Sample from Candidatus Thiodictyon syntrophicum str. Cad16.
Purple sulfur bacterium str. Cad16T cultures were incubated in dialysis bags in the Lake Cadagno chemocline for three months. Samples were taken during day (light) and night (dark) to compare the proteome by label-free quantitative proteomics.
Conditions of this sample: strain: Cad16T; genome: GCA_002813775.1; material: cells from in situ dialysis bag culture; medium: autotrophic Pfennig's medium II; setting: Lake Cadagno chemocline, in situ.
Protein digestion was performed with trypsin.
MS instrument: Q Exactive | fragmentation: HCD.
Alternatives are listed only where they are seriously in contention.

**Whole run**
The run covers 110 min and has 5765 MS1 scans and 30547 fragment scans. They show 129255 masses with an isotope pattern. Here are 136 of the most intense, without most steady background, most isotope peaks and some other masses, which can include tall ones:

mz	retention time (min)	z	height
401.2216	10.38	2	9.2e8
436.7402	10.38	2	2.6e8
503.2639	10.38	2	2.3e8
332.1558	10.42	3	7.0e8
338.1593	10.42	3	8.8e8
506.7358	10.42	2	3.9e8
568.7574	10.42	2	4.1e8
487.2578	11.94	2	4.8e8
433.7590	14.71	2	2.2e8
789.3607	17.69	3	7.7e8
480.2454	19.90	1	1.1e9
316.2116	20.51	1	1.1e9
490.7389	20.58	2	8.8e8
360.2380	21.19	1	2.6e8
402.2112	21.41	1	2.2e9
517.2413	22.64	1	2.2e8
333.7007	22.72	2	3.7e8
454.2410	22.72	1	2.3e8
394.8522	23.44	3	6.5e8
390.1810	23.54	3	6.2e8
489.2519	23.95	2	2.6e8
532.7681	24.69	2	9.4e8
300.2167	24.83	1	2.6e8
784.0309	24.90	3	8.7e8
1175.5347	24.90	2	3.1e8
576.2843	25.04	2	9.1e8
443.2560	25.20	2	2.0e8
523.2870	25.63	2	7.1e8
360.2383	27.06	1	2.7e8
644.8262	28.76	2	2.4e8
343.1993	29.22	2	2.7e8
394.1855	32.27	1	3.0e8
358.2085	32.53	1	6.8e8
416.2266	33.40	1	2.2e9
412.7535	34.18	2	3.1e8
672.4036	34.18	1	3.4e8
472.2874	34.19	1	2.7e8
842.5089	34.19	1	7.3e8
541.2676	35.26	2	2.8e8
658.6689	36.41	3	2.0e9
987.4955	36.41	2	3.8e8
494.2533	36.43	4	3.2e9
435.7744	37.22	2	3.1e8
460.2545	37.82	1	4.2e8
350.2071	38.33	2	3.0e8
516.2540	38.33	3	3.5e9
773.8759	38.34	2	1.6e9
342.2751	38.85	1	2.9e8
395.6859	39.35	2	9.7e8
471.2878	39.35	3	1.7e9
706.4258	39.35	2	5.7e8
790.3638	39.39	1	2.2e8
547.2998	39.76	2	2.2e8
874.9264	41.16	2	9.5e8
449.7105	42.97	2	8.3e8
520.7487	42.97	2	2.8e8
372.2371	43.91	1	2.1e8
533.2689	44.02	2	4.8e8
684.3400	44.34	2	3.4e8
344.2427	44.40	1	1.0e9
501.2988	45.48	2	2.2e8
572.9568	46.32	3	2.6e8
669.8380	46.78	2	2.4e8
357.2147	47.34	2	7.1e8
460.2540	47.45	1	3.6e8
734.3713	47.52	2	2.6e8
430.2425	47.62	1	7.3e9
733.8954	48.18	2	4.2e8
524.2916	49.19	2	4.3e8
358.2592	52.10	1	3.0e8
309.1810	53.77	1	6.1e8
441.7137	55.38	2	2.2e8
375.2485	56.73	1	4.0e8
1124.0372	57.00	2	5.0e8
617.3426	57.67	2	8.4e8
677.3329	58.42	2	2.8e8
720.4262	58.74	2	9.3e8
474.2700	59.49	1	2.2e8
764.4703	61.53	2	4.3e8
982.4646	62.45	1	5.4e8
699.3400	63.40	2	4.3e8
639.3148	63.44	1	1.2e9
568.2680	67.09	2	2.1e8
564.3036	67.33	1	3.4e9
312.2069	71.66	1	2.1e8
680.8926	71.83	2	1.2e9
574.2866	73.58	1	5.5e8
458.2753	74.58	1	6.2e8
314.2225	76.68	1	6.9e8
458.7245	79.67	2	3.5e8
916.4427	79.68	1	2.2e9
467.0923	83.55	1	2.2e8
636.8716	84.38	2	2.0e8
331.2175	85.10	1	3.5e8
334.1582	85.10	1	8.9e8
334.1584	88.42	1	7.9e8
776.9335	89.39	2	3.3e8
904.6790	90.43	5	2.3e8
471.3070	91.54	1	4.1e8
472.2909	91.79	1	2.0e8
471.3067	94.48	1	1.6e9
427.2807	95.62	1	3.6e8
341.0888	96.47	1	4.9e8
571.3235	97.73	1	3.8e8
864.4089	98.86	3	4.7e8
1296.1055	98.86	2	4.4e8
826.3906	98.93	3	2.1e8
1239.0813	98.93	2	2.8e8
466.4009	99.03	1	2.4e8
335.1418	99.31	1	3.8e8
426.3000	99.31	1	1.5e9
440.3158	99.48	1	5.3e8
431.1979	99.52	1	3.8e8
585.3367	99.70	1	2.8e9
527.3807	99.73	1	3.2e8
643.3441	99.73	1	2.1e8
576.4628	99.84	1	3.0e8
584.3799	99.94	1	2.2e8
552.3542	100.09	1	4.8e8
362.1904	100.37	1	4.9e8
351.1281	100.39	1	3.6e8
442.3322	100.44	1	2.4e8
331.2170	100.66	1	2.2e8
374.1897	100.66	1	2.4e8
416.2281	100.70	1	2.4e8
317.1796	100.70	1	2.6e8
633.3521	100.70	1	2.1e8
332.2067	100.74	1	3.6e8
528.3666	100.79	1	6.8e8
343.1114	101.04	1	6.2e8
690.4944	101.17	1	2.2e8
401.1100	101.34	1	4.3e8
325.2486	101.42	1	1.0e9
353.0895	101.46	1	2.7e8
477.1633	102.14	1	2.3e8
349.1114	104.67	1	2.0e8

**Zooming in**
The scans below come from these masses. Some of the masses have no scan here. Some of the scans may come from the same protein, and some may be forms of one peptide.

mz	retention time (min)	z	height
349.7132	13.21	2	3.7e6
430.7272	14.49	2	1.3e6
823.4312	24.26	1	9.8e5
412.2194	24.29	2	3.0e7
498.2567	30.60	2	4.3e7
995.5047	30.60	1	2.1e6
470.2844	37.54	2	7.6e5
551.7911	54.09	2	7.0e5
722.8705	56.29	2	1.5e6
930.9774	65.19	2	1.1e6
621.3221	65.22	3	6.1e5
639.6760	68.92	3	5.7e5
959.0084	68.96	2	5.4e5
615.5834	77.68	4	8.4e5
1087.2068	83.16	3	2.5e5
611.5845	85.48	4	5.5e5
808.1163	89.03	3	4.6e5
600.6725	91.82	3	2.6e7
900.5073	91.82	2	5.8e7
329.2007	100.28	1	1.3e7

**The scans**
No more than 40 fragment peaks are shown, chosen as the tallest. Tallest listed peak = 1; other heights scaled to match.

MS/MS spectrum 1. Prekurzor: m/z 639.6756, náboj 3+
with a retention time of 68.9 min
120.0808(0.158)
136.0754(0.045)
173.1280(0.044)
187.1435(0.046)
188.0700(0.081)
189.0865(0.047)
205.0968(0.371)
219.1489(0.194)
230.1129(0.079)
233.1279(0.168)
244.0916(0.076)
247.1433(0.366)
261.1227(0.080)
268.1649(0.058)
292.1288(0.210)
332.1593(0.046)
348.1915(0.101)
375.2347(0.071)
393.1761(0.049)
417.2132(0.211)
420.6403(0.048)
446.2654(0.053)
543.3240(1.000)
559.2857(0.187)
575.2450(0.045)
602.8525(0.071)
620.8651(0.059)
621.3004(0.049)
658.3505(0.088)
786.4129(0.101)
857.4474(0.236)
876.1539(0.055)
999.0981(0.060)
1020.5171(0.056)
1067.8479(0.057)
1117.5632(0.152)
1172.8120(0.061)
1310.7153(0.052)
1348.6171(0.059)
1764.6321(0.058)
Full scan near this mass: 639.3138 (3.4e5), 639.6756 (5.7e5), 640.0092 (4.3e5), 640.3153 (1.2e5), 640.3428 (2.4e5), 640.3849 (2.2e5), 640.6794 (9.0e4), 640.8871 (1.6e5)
Ions assigned:
375.2347	y3 +VTR
543.3240	y5 +PA
658.3505	y6 +D
786.4129	y7 +Q
857.4474	y8 +A
1020.5171	y9 +Y
1117.5632	y10 +P
559.2857	y10^2+
268.1649	internal-PAV
332.1593	internal-PYA
575.2450	internal-PYAQD
136.0754	Y immonium
Ranked matches:
- SALTQVSLPYAQDPAVTR (0.90)

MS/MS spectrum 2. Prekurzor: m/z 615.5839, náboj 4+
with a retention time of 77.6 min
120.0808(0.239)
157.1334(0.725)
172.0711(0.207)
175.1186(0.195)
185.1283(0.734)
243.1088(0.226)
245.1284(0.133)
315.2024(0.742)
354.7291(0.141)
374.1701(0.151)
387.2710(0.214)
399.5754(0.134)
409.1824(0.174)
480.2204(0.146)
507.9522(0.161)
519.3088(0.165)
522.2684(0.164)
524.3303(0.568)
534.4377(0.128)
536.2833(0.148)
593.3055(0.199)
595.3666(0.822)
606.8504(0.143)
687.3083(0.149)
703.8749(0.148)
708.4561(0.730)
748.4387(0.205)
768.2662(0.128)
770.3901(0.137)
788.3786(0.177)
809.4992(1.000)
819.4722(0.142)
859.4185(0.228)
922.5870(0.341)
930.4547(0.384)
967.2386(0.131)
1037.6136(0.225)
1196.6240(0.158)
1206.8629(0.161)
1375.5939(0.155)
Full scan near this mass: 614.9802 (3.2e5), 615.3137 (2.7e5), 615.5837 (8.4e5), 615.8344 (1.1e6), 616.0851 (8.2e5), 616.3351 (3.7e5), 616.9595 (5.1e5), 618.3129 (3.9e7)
Ions assigned:
175.1186	y1 +R
387.2710	y3 +LV
524.3303	y4 +H
595.3666	y5 +A
708.4561	y6 +L
354.7291	y6^2+
809.4992	y7 +T
922.5870	y8 +L
1037.6136	y9 +D
519.3088	y9^2+
185.1283	b2 +IA
593.3055	b6
819.4722	b8 +IL
157.1334	a2
409.1824	internal-VGDH
Ranked matches:
- IAVGDHILLGGDNM[Oxidation]DLTLAHLVR (0.99)
Probable second peptide in the scan: NGAPFEALLAADQETPAK (3+), giving b2 172.0711, b3 243.1088, y3 315.2024, b7 687.3083, y7 788.3786, y8 859.4185, y9 930.4547

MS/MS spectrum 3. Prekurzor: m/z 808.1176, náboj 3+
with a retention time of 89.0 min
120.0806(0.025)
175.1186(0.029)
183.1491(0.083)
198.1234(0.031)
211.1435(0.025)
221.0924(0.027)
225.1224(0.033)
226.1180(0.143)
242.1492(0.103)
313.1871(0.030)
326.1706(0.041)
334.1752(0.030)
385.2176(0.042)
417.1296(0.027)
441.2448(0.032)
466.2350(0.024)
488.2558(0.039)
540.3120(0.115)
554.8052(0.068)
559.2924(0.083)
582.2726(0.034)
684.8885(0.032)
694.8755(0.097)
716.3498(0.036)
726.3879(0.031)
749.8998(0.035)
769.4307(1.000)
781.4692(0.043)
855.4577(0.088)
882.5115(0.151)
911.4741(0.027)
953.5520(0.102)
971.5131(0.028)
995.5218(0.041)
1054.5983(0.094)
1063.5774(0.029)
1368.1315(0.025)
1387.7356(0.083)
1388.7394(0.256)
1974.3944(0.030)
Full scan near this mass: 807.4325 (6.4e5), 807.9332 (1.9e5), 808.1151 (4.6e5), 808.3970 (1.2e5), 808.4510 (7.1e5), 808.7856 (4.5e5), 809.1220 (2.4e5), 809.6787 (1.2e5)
Ions assigned:
175.1186	y1 +R
488.2558	y5
559.2924	y6 +A
769.4307	y8 +PI
385.2176	y8^2+
882.5115	y9 +I
953.5520	y10 +A
1054.5983	y11 +T
242.1492	b2 +LQ
313.1871	b3 +A
441.2448	b4 +Q
540.3120	b5 +V
855.4577	b8 +SEV
225.1224	b2-17
995.5218	b10-18
183.1491	internal-IP-28
211.1435	internal-IP
Ranked matches:
- LQAQVSEVGTLELTAIPIAGGAQR (0.99)

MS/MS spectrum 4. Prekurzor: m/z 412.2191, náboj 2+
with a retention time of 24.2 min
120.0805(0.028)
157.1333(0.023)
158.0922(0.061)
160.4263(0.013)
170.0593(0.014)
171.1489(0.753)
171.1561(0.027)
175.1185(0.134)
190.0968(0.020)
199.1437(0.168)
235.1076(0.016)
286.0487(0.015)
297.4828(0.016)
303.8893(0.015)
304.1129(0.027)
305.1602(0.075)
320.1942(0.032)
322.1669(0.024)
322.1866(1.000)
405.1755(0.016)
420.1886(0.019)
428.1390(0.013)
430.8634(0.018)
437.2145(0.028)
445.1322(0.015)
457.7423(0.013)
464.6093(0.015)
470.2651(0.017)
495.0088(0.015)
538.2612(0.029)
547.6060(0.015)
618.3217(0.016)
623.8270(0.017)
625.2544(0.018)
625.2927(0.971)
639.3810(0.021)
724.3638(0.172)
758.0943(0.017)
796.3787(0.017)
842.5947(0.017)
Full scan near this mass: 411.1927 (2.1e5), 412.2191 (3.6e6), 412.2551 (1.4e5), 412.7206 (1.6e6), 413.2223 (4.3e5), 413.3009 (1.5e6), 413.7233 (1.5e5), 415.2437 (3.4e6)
Ions assigned:
175.1185	y1 +R
322.1866	y2 +F
437.2145	y3 +D
538.2612	y4 +T
625.2927	y5 +S
724.3638	y6 +V
199.1437	b2 +VV
158.0922	y1-17
305.1602	y2-17
420.1886	y3-17
171.1489	a2
304.1129	internal-STD
120.0805	F immonium
Ranked matches:
- VVSTDFR (0.99)

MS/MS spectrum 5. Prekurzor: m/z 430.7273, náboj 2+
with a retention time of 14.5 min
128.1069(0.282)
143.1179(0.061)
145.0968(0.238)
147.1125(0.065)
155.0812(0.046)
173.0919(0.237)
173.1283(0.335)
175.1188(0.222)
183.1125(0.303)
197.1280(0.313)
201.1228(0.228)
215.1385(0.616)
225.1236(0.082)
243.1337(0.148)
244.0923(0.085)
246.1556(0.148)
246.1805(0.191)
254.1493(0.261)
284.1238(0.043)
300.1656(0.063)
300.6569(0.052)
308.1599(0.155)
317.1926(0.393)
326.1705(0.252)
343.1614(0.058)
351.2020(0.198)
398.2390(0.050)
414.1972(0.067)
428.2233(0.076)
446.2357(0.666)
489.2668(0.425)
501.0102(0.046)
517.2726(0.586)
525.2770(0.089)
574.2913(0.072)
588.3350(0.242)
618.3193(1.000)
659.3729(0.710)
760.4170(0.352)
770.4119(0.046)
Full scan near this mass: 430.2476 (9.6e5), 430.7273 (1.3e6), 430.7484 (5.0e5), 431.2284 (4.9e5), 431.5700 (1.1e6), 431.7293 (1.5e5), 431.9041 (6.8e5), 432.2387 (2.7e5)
Ions assigned:
175.1188	y1 +R
246.1556	y2 +A
317.1926	y3 +A
446.2357	y4 +E
517.2726	y5 +A
618.3193	y6 +T
243.1337	b2 +EL
300.1656	y3-17
428.2233	y4-18
300.6569	y6-18^2+
225.1236	b2-18
326.1705	b3-18
215.1385	a2
145.0968	internal-TA-28
155.0812	internal-TA-18
173.0919	internal-TA
343.1614	internal-AEAA
Ranked matches:
- ELTAEAAR (0.99)

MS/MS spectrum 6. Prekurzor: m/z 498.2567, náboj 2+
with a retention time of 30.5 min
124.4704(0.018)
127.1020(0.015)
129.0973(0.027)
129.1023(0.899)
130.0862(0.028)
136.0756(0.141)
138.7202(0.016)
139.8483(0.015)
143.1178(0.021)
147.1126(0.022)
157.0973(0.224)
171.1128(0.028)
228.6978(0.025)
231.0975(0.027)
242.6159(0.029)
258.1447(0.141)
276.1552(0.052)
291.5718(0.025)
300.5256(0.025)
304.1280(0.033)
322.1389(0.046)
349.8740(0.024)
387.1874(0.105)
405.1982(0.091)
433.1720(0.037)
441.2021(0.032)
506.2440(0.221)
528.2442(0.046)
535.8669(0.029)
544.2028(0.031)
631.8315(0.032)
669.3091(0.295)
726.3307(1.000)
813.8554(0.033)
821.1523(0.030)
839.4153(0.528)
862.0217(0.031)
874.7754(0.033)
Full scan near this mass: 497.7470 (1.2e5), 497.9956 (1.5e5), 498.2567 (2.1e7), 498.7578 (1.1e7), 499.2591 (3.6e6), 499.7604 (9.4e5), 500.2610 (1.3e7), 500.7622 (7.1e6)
Ions assigned:
147.1126	y1 +K
276.1552	y2 +E
405.1982	y3 +E
506.2440	y4 +T
669.3091	y5 +Y
726.3307	y6 +G
839.4153	y7 +L
157.0973	b2 +GV
130.0862	y1-17
258.1447	y2-18
387.1874	y3-18
129.1023	a2
143.1178	internal-LG-28
171.1128	internal-LG
231.0975	internal-TE
304.1280	internal-GYT-18
322.1389	internal-GYT
136.0756	Y immonium
Ranked matches:
- GVLGYTEEK (0.99)

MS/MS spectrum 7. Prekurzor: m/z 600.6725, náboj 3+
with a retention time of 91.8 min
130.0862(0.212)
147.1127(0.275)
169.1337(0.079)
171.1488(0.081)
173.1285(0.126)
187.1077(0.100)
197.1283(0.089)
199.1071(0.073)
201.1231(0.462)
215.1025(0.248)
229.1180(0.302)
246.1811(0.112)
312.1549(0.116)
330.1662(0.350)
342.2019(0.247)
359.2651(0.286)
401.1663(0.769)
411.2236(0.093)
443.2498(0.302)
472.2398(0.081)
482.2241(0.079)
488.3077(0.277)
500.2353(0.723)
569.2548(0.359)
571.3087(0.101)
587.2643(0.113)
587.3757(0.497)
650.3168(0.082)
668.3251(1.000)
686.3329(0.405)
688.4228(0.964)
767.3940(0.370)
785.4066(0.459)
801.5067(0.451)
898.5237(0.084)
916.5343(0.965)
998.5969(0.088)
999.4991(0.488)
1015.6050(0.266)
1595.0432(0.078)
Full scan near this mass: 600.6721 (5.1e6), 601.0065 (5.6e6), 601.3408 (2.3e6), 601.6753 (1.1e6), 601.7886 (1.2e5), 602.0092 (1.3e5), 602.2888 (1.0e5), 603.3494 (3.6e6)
Ions assigned:
147.1127	y1 +K
246.1811	y2 +V
359.2651	y3 +L
488.3077	y4 +E
587.3757	y5 +V
688.4228	y6 +T
801.5067	y7 +L
916.5343	y8 +D
1015.6050	y9 +V
197.1283	b2 +VP
500.2353	b5 +TSD
686.3329	b7 +VS
785.4066	b8 +V
999.4991	b10 +VD
130.0862	y1-17
898.5237	y8-18
482.2241	b5-18
668.3251	b7-18
767.3940	b8-18
169.1337	a2
472.2398	a5
173.1285	internal-TV-28
187.1077	internal-VS
199.1071	internal-PT
201.1231	internal-TV
215.1025	internal-DV
229.1180	internal-DL
312.1549	internal-DLT-18
330.1662	internal-DLT
342.2019	internal-VEL
401.1663	internal-PTSD
443.2498	internal-LTVE
587.2643	internal-PTSDVS
Ranked matches:
- VPTSDVSVVDLTVELVK (0.98)

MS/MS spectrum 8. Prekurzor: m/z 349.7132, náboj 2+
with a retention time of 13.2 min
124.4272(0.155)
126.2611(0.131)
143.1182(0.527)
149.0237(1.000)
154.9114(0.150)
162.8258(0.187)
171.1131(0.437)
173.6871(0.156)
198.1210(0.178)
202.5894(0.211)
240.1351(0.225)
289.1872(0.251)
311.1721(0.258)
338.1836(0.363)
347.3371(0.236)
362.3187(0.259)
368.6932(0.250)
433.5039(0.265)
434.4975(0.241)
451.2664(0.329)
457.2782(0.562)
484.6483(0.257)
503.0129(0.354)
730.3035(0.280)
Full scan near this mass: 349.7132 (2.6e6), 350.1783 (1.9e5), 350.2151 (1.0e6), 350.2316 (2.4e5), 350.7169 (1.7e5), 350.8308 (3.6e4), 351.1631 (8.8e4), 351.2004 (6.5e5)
Ions assigned: no ion series assigned
Ranked matches: not identified

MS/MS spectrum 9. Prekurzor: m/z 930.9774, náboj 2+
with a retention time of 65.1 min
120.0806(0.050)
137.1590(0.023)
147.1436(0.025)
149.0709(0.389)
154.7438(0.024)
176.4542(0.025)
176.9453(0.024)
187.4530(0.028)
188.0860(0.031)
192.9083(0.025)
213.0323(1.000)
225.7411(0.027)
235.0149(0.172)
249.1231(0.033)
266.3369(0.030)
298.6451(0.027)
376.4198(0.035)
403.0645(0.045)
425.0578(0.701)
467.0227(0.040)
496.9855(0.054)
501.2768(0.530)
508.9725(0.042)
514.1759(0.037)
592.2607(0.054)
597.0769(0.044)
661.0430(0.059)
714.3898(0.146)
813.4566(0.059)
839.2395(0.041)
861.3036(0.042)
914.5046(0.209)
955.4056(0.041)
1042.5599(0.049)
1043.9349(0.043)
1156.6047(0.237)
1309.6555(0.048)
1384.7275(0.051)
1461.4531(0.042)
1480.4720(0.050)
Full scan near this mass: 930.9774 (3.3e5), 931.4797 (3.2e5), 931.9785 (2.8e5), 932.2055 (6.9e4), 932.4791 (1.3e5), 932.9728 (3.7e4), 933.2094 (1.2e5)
Ions assigned:
501.2768	y5
714.3898	y7 +NV
813.4566	y8 +V
914.5046	y9 +T
1042.5599	y10 +Q
1156.6047	y11 +N
1384.7275	y13 +DI
592.2607	b5
120.0806	F immonium
Ranked matches:
- VTFEDINQTVNVPAGTR (0.99)

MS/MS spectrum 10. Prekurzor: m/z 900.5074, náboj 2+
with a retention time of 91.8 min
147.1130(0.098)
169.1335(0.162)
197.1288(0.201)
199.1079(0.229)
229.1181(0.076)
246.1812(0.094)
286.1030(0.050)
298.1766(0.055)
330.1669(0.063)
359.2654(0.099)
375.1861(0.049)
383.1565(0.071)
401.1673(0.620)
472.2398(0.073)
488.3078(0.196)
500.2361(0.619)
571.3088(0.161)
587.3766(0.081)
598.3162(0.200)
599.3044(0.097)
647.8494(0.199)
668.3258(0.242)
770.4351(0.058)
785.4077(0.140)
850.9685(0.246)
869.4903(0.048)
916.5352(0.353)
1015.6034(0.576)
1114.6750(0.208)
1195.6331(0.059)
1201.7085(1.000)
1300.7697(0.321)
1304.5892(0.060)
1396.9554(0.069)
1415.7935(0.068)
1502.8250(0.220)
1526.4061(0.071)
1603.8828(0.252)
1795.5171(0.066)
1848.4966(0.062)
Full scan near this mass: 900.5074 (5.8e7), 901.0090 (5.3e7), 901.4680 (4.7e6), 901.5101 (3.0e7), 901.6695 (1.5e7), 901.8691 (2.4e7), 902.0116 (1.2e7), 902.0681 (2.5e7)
Same neutral mass as scan 7, in a different charge state and at about the same time. Recurring here: that scan's b8, y1, y2, y3, y4, y5, y8 and y9.
Ions assigned:
147.1130	y1 +K
246.1812	y2 +V
359.2654	y3 +L
488.3078	y4 +E
587.3766	y5 +V
916.5352	y8 +DLT
1015.6034	y9 +V
1114.6750	y10 +V
1201.7085	y11 +S
1300.7697	y12 +V
1415.7935	y13 +D
1502.8250	y14 +S
1603.8828	y15 +T
850.9685	y16^2+ +P
197.1288	b2 +VP
298.1766	b3 +T
500.2361	b5 +SD
599.3044	b6 +V
785.4077	b8 +SV
668.3258	b7-18
169.1335	a2
472.2398	a5
571.3088	a6
199.1079	internal-PT
229.1181	internal-DL
330.1669	internal-DLT
401.1673	internal-PTSD
Ranked matches:
- VPTSDVSVVDLTVELVK (0.99)

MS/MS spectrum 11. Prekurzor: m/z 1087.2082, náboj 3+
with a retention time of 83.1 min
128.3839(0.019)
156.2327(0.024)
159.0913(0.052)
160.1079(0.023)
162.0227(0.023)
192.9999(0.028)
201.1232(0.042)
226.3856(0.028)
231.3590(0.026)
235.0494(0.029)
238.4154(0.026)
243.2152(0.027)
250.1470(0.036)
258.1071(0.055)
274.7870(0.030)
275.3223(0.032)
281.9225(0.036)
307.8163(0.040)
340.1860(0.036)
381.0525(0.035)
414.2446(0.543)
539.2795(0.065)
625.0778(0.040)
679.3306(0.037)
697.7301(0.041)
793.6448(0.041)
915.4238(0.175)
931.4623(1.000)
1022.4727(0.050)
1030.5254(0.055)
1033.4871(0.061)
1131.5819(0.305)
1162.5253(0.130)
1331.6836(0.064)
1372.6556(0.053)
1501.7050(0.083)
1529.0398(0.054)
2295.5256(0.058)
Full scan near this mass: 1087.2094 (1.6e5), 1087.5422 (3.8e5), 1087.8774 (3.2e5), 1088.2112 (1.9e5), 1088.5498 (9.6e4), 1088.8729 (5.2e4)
Ions assigned:
414.2446	y4
931.4623	y9
1030.5254	y10 +V
1131.5819	y11 +T
1331.6836	y13 +TV
1033.4871	b9
1162.5253	b10 +E
1372.6556	b12 +PL
1501.7050	b13 +E
915.4238	b16^2+ +AQE
201.1232	internal-VT
258.1071	internal-QE
340.1860	internal-EPL
539.2795	internal-PLEAQ
159.0913	W immonium
Ranked matches:
- EAWNVAHPQEPLEAQEVTVTVPASFDPAAR (0.90)

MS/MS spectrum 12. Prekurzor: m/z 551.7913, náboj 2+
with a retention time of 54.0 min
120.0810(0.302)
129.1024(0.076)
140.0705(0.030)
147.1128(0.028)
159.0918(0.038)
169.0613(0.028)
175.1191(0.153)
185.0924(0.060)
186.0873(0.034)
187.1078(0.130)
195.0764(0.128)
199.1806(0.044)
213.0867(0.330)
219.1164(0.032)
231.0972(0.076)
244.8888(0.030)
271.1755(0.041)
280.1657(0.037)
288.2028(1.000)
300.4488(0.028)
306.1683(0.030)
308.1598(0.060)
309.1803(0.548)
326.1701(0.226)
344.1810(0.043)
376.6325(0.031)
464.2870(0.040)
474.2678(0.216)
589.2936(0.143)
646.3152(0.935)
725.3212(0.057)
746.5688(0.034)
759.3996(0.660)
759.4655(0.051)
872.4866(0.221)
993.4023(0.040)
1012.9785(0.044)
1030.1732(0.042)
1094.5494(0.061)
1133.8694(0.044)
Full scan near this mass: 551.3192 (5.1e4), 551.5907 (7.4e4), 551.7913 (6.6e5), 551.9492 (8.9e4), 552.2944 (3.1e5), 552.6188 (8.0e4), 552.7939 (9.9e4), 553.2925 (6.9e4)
Ions assigned:
175.1191	y1 +R
288.2028	y2 +L
474.2678	y4 +AD
589.2936	y5 +D
646.3152	y6 +G
759.3996	y7 +L
872.4866	y8 +L
231.0972	b2 +ET
344.1810	b3 +L
271.1755	y2-17
213.0867	b2-18
326.1701	b3-18
Ranked matches:
- ETLLGDADLR (0.99)

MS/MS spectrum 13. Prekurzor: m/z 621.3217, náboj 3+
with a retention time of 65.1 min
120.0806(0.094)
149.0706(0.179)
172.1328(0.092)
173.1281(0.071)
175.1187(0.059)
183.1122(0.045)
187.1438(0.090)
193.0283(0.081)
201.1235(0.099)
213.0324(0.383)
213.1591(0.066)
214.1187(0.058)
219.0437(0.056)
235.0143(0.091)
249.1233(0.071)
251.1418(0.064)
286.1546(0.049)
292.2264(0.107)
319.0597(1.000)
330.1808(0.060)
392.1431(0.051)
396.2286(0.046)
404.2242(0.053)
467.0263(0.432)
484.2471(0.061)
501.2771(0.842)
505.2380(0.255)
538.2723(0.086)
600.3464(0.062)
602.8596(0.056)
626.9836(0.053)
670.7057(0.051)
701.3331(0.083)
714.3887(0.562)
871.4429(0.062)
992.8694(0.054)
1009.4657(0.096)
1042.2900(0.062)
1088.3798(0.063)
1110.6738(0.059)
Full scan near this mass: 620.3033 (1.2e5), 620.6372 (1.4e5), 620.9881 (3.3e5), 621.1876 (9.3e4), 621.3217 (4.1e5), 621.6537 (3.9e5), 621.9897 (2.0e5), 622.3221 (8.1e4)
Ions assigned:
175.1187	y1 +R
404.2242	y4 +AGT
501.2771	y5 +P
251.1418	y5^2+
600.3464	y6 +V
714.3887	y7 +N
201.1235	b2 +VT
484.2471	y5-17
183.1122	b2-18
330.1808	b3-18
173.1281	a2
392.1431	internal-FED
120.0806	F immonium
Ranked matches:
- VTFEDINQTVNVPAGTR picked at isotope +1 (0.90)

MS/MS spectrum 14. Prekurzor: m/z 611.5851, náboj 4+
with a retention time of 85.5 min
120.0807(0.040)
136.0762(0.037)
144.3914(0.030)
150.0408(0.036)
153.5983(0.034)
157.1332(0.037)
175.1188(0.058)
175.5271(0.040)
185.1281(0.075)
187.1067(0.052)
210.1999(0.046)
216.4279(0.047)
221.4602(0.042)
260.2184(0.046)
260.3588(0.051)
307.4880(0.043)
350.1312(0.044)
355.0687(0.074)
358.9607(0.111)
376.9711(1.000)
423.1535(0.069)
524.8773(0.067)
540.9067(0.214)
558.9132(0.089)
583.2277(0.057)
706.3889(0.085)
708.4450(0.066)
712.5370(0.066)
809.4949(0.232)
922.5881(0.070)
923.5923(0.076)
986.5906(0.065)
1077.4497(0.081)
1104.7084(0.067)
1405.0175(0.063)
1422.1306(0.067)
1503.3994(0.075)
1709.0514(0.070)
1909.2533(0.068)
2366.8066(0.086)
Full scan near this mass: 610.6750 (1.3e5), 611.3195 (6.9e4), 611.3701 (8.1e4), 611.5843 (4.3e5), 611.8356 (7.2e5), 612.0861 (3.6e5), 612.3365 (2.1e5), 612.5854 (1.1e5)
Compared with scan 2, this peptide measures about 16.00 Da lighter. The peaks in common include scan 2's b2, y1, y6, y7 and y8.
Ions assigned:
175.1188	y1 +R
708.4450	y6
809.4949	y7 +T
922.5881	y8 +L
185.1281	b2 +IA
706.3889	b7
157.1332	a2
923.5923	y8 isotope
Ranked matches:
- IAVGDHILLGGDNMDLTLAHLVR (0.90)

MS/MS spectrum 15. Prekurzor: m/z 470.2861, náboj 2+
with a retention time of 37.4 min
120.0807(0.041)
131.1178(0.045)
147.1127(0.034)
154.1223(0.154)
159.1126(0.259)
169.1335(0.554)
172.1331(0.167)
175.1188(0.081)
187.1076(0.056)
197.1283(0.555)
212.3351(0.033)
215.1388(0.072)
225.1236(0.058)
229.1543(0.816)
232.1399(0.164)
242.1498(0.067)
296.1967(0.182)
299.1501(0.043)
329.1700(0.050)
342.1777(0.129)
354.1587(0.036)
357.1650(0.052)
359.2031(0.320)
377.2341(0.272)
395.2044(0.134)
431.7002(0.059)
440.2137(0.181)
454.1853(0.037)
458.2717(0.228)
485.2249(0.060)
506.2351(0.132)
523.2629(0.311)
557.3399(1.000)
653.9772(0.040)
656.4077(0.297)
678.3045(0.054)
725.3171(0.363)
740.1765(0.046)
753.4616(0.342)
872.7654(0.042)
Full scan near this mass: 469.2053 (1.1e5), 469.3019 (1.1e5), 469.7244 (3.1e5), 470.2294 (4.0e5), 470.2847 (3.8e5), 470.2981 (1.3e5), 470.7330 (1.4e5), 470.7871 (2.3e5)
Ions assigned:
175.1188	y1 +R
359.2031	y3 +PS
458.2717	y4 +V
557.3399	y5 +V
656.4077	y6 +V
753.4616	y7 +P
377.2341	y7^2+
187.1076	b2 +SV
342.1777	y3-17
159.1126	a2
296.1967	internal-VPV
Ranked matches:
- SVPVVVPSR (0.99)

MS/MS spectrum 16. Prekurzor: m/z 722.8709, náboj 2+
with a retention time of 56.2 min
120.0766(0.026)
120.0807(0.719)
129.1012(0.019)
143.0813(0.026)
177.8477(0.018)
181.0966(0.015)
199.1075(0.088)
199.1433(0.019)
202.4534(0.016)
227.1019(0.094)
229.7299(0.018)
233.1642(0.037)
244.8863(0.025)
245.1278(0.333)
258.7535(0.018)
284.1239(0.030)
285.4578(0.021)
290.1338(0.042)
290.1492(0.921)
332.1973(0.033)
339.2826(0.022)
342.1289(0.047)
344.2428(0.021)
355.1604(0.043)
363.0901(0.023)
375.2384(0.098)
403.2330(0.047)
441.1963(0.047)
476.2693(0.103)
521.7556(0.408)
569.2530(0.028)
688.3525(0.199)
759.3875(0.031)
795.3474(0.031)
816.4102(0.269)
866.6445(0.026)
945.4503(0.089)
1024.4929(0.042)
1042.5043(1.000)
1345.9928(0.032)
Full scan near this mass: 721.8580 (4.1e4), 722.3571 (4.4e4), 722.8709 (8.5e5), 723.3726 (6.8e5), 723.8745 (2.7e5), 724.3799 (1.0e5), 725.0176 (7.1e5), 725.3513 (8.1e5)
Ions assigned:
476.2693	y4
688.3525	y6 +PD
759.3875	y7 +A
816.4102	y8 +G
945.4503	y9 +E
1042.5043	y10 +P
521.7556	y10^2+
143.0813	b2 +AA
290.1492	b3 +F
403.2330	b4 +L
129.1012	y1-18
1024.4929	y10-18
375.2384	a4
199.1075	internal-PE-28
227.1019	internal-PE
284.1239	internal-PEG
332.1973	internal-AFL
342.1289	internal-PDE
355.1604	internal-PEGA
441.1963	internal-PDEV
120.0807	F immonium
Ranked matches:
- AAFLPEGAPDEVTK (0.99)

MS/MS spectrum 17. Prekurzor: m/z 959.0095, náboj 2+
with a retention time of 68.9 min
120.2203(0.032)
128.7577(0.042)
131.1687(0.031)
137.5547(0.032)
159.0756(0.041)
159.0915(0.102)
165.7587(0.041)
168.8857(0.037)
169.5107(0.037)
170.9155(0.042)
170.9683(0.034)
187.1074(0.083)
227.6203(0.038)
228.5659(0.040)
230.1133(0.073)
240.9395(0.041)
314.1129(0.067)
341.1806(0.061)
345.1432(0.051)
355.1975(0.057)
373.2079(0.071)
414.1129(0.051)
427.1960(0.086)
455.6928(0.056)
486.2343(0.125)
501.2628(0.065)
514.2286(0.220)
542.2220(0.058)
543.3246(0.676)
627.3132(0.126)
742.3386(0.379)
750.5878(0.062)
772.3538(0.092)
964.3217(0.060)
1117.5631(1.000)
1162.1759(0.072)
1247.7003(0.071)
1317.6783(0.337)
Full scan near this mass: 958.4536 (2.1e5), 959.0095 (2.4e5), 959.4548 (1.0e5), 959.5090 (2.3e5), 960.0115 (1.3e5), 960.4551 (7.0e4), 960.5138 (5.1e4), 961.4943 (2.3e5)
Ions assigned:
543.3246	y5
1117.5631	y10
1317.6783	y12 +SL
159.0756	b2 +SA
373.2079	b4 +LT
501.2628	b5 +Q
355.1975	b4-18
187.1074	internal-VS
230.1133	internal-TQ
Ranked matches:
- SALTQVSLPYAQDPAVTR (0.90)

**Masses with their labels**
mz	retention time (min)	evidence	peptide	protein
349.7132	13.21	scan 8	unknown	-
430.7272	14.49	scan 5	ELTAEAAR	Nucleotide-binding protein (A0A2K8UJA9)
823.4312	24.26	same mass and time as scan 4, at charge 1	VVSTDFR	Glyceraldehyde-3-phosphate dehydrogenase (A0A2K8U5N0)
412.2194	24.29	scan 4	VVSTDFR	Glyceraldehyde-3-phosphate dehydrogenase (A0A2K8U5N0)
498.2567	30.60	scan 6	GVLGYTEEK	Glyceraldehyde-3-phosphate dehydrogenase (A0A2K8U5N0)
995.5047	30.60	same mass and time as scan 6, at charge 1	GVLGYTEEK	Glyceraldehyde-3-phosphate dehydrogenase (A0A2K8U5N0)
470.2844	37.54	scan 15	SVPVVVPSR	Nucleotide-binding protein (A0A2K8UJA9)
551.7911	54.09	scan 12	ETLLGDADLR	Nucleotide-binding protein (A0A2K8UJA9)
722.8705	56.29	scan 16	AAFLPEGAPDEVTK	Nucleotide-binding protein (A0A2K8UJA9)
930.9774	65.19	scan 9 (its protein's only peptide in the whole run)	VTFEDINQTVNVPAGTR	Ferredoxin (A0A2K8U3P4) (rests on one peptide)
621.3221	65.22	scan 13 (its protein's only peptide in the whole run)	VTFEDINQTVNVPAGTR picked at isotope +1	Ferredoxin (A0A2K8U3P4) (rests on one peptide)
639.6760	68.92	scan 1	SALTQVSLPYAQDPAVTR	Nucleotide-binding protein (A0A2K8UJA9)
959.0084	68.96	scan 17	SALTQVSLPYAQDPAVTR	Nucleotide-binding protein (A0A2K8UJA9)
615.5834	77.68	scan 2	IAVGDHILLGGDNM[Oxidation]DLTLAHLVR	Nucleotide-binding protein (A0A2K8UJA9)
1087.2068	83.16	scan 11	EAWNVAHPQEPLEAQEVTVTVPASFDPAAR	Nucleotide-binding protein (A0A2K8UJA9)
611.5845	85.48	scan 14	IAVGDHILLGGDNMDLTLAHLVR	Nucleotide-binding protein (A0A2K8UJA9)
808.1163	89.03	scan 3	LQAQVSEVGTLELTAIPIAGGAQR	Nucleotide-binding protein (A0A2K8UJA9)
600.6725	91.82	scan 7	VPTSDVSVVDLTVELVK	Glyceraldehyde-3-phosphate dehydrogenase (A0A2K8U5N0)
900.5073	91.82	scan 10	VPTSDVSVVDLTVELVK	Glyceraldehyde-3-phosphate dehydrogenase (A0A2K8U5N0)
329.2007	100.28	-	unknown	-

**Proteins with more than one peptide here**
- Scans 1, 2, 3, 5, 11, 12, 14, 15, 16 and 17: 8 peptides of Nucleotide-binding protein (THSYN_32490, A0A2K8UJA9, Candidatus Thiodictyon). These scans cover residues 115-128, 144-181, 248-270, 297-315, 357-374 and 579-602 of its 615 residues.
- Scans 4, 6, 7 and 10: 3 peptides of Glyceraldehyde-3-phosphate dehydrogenase (THSYN_04820, A0A2K8U5N0, Candidatus Thiodictyon). These scans cover residues 234-250 and 272-287 of its 333 residues.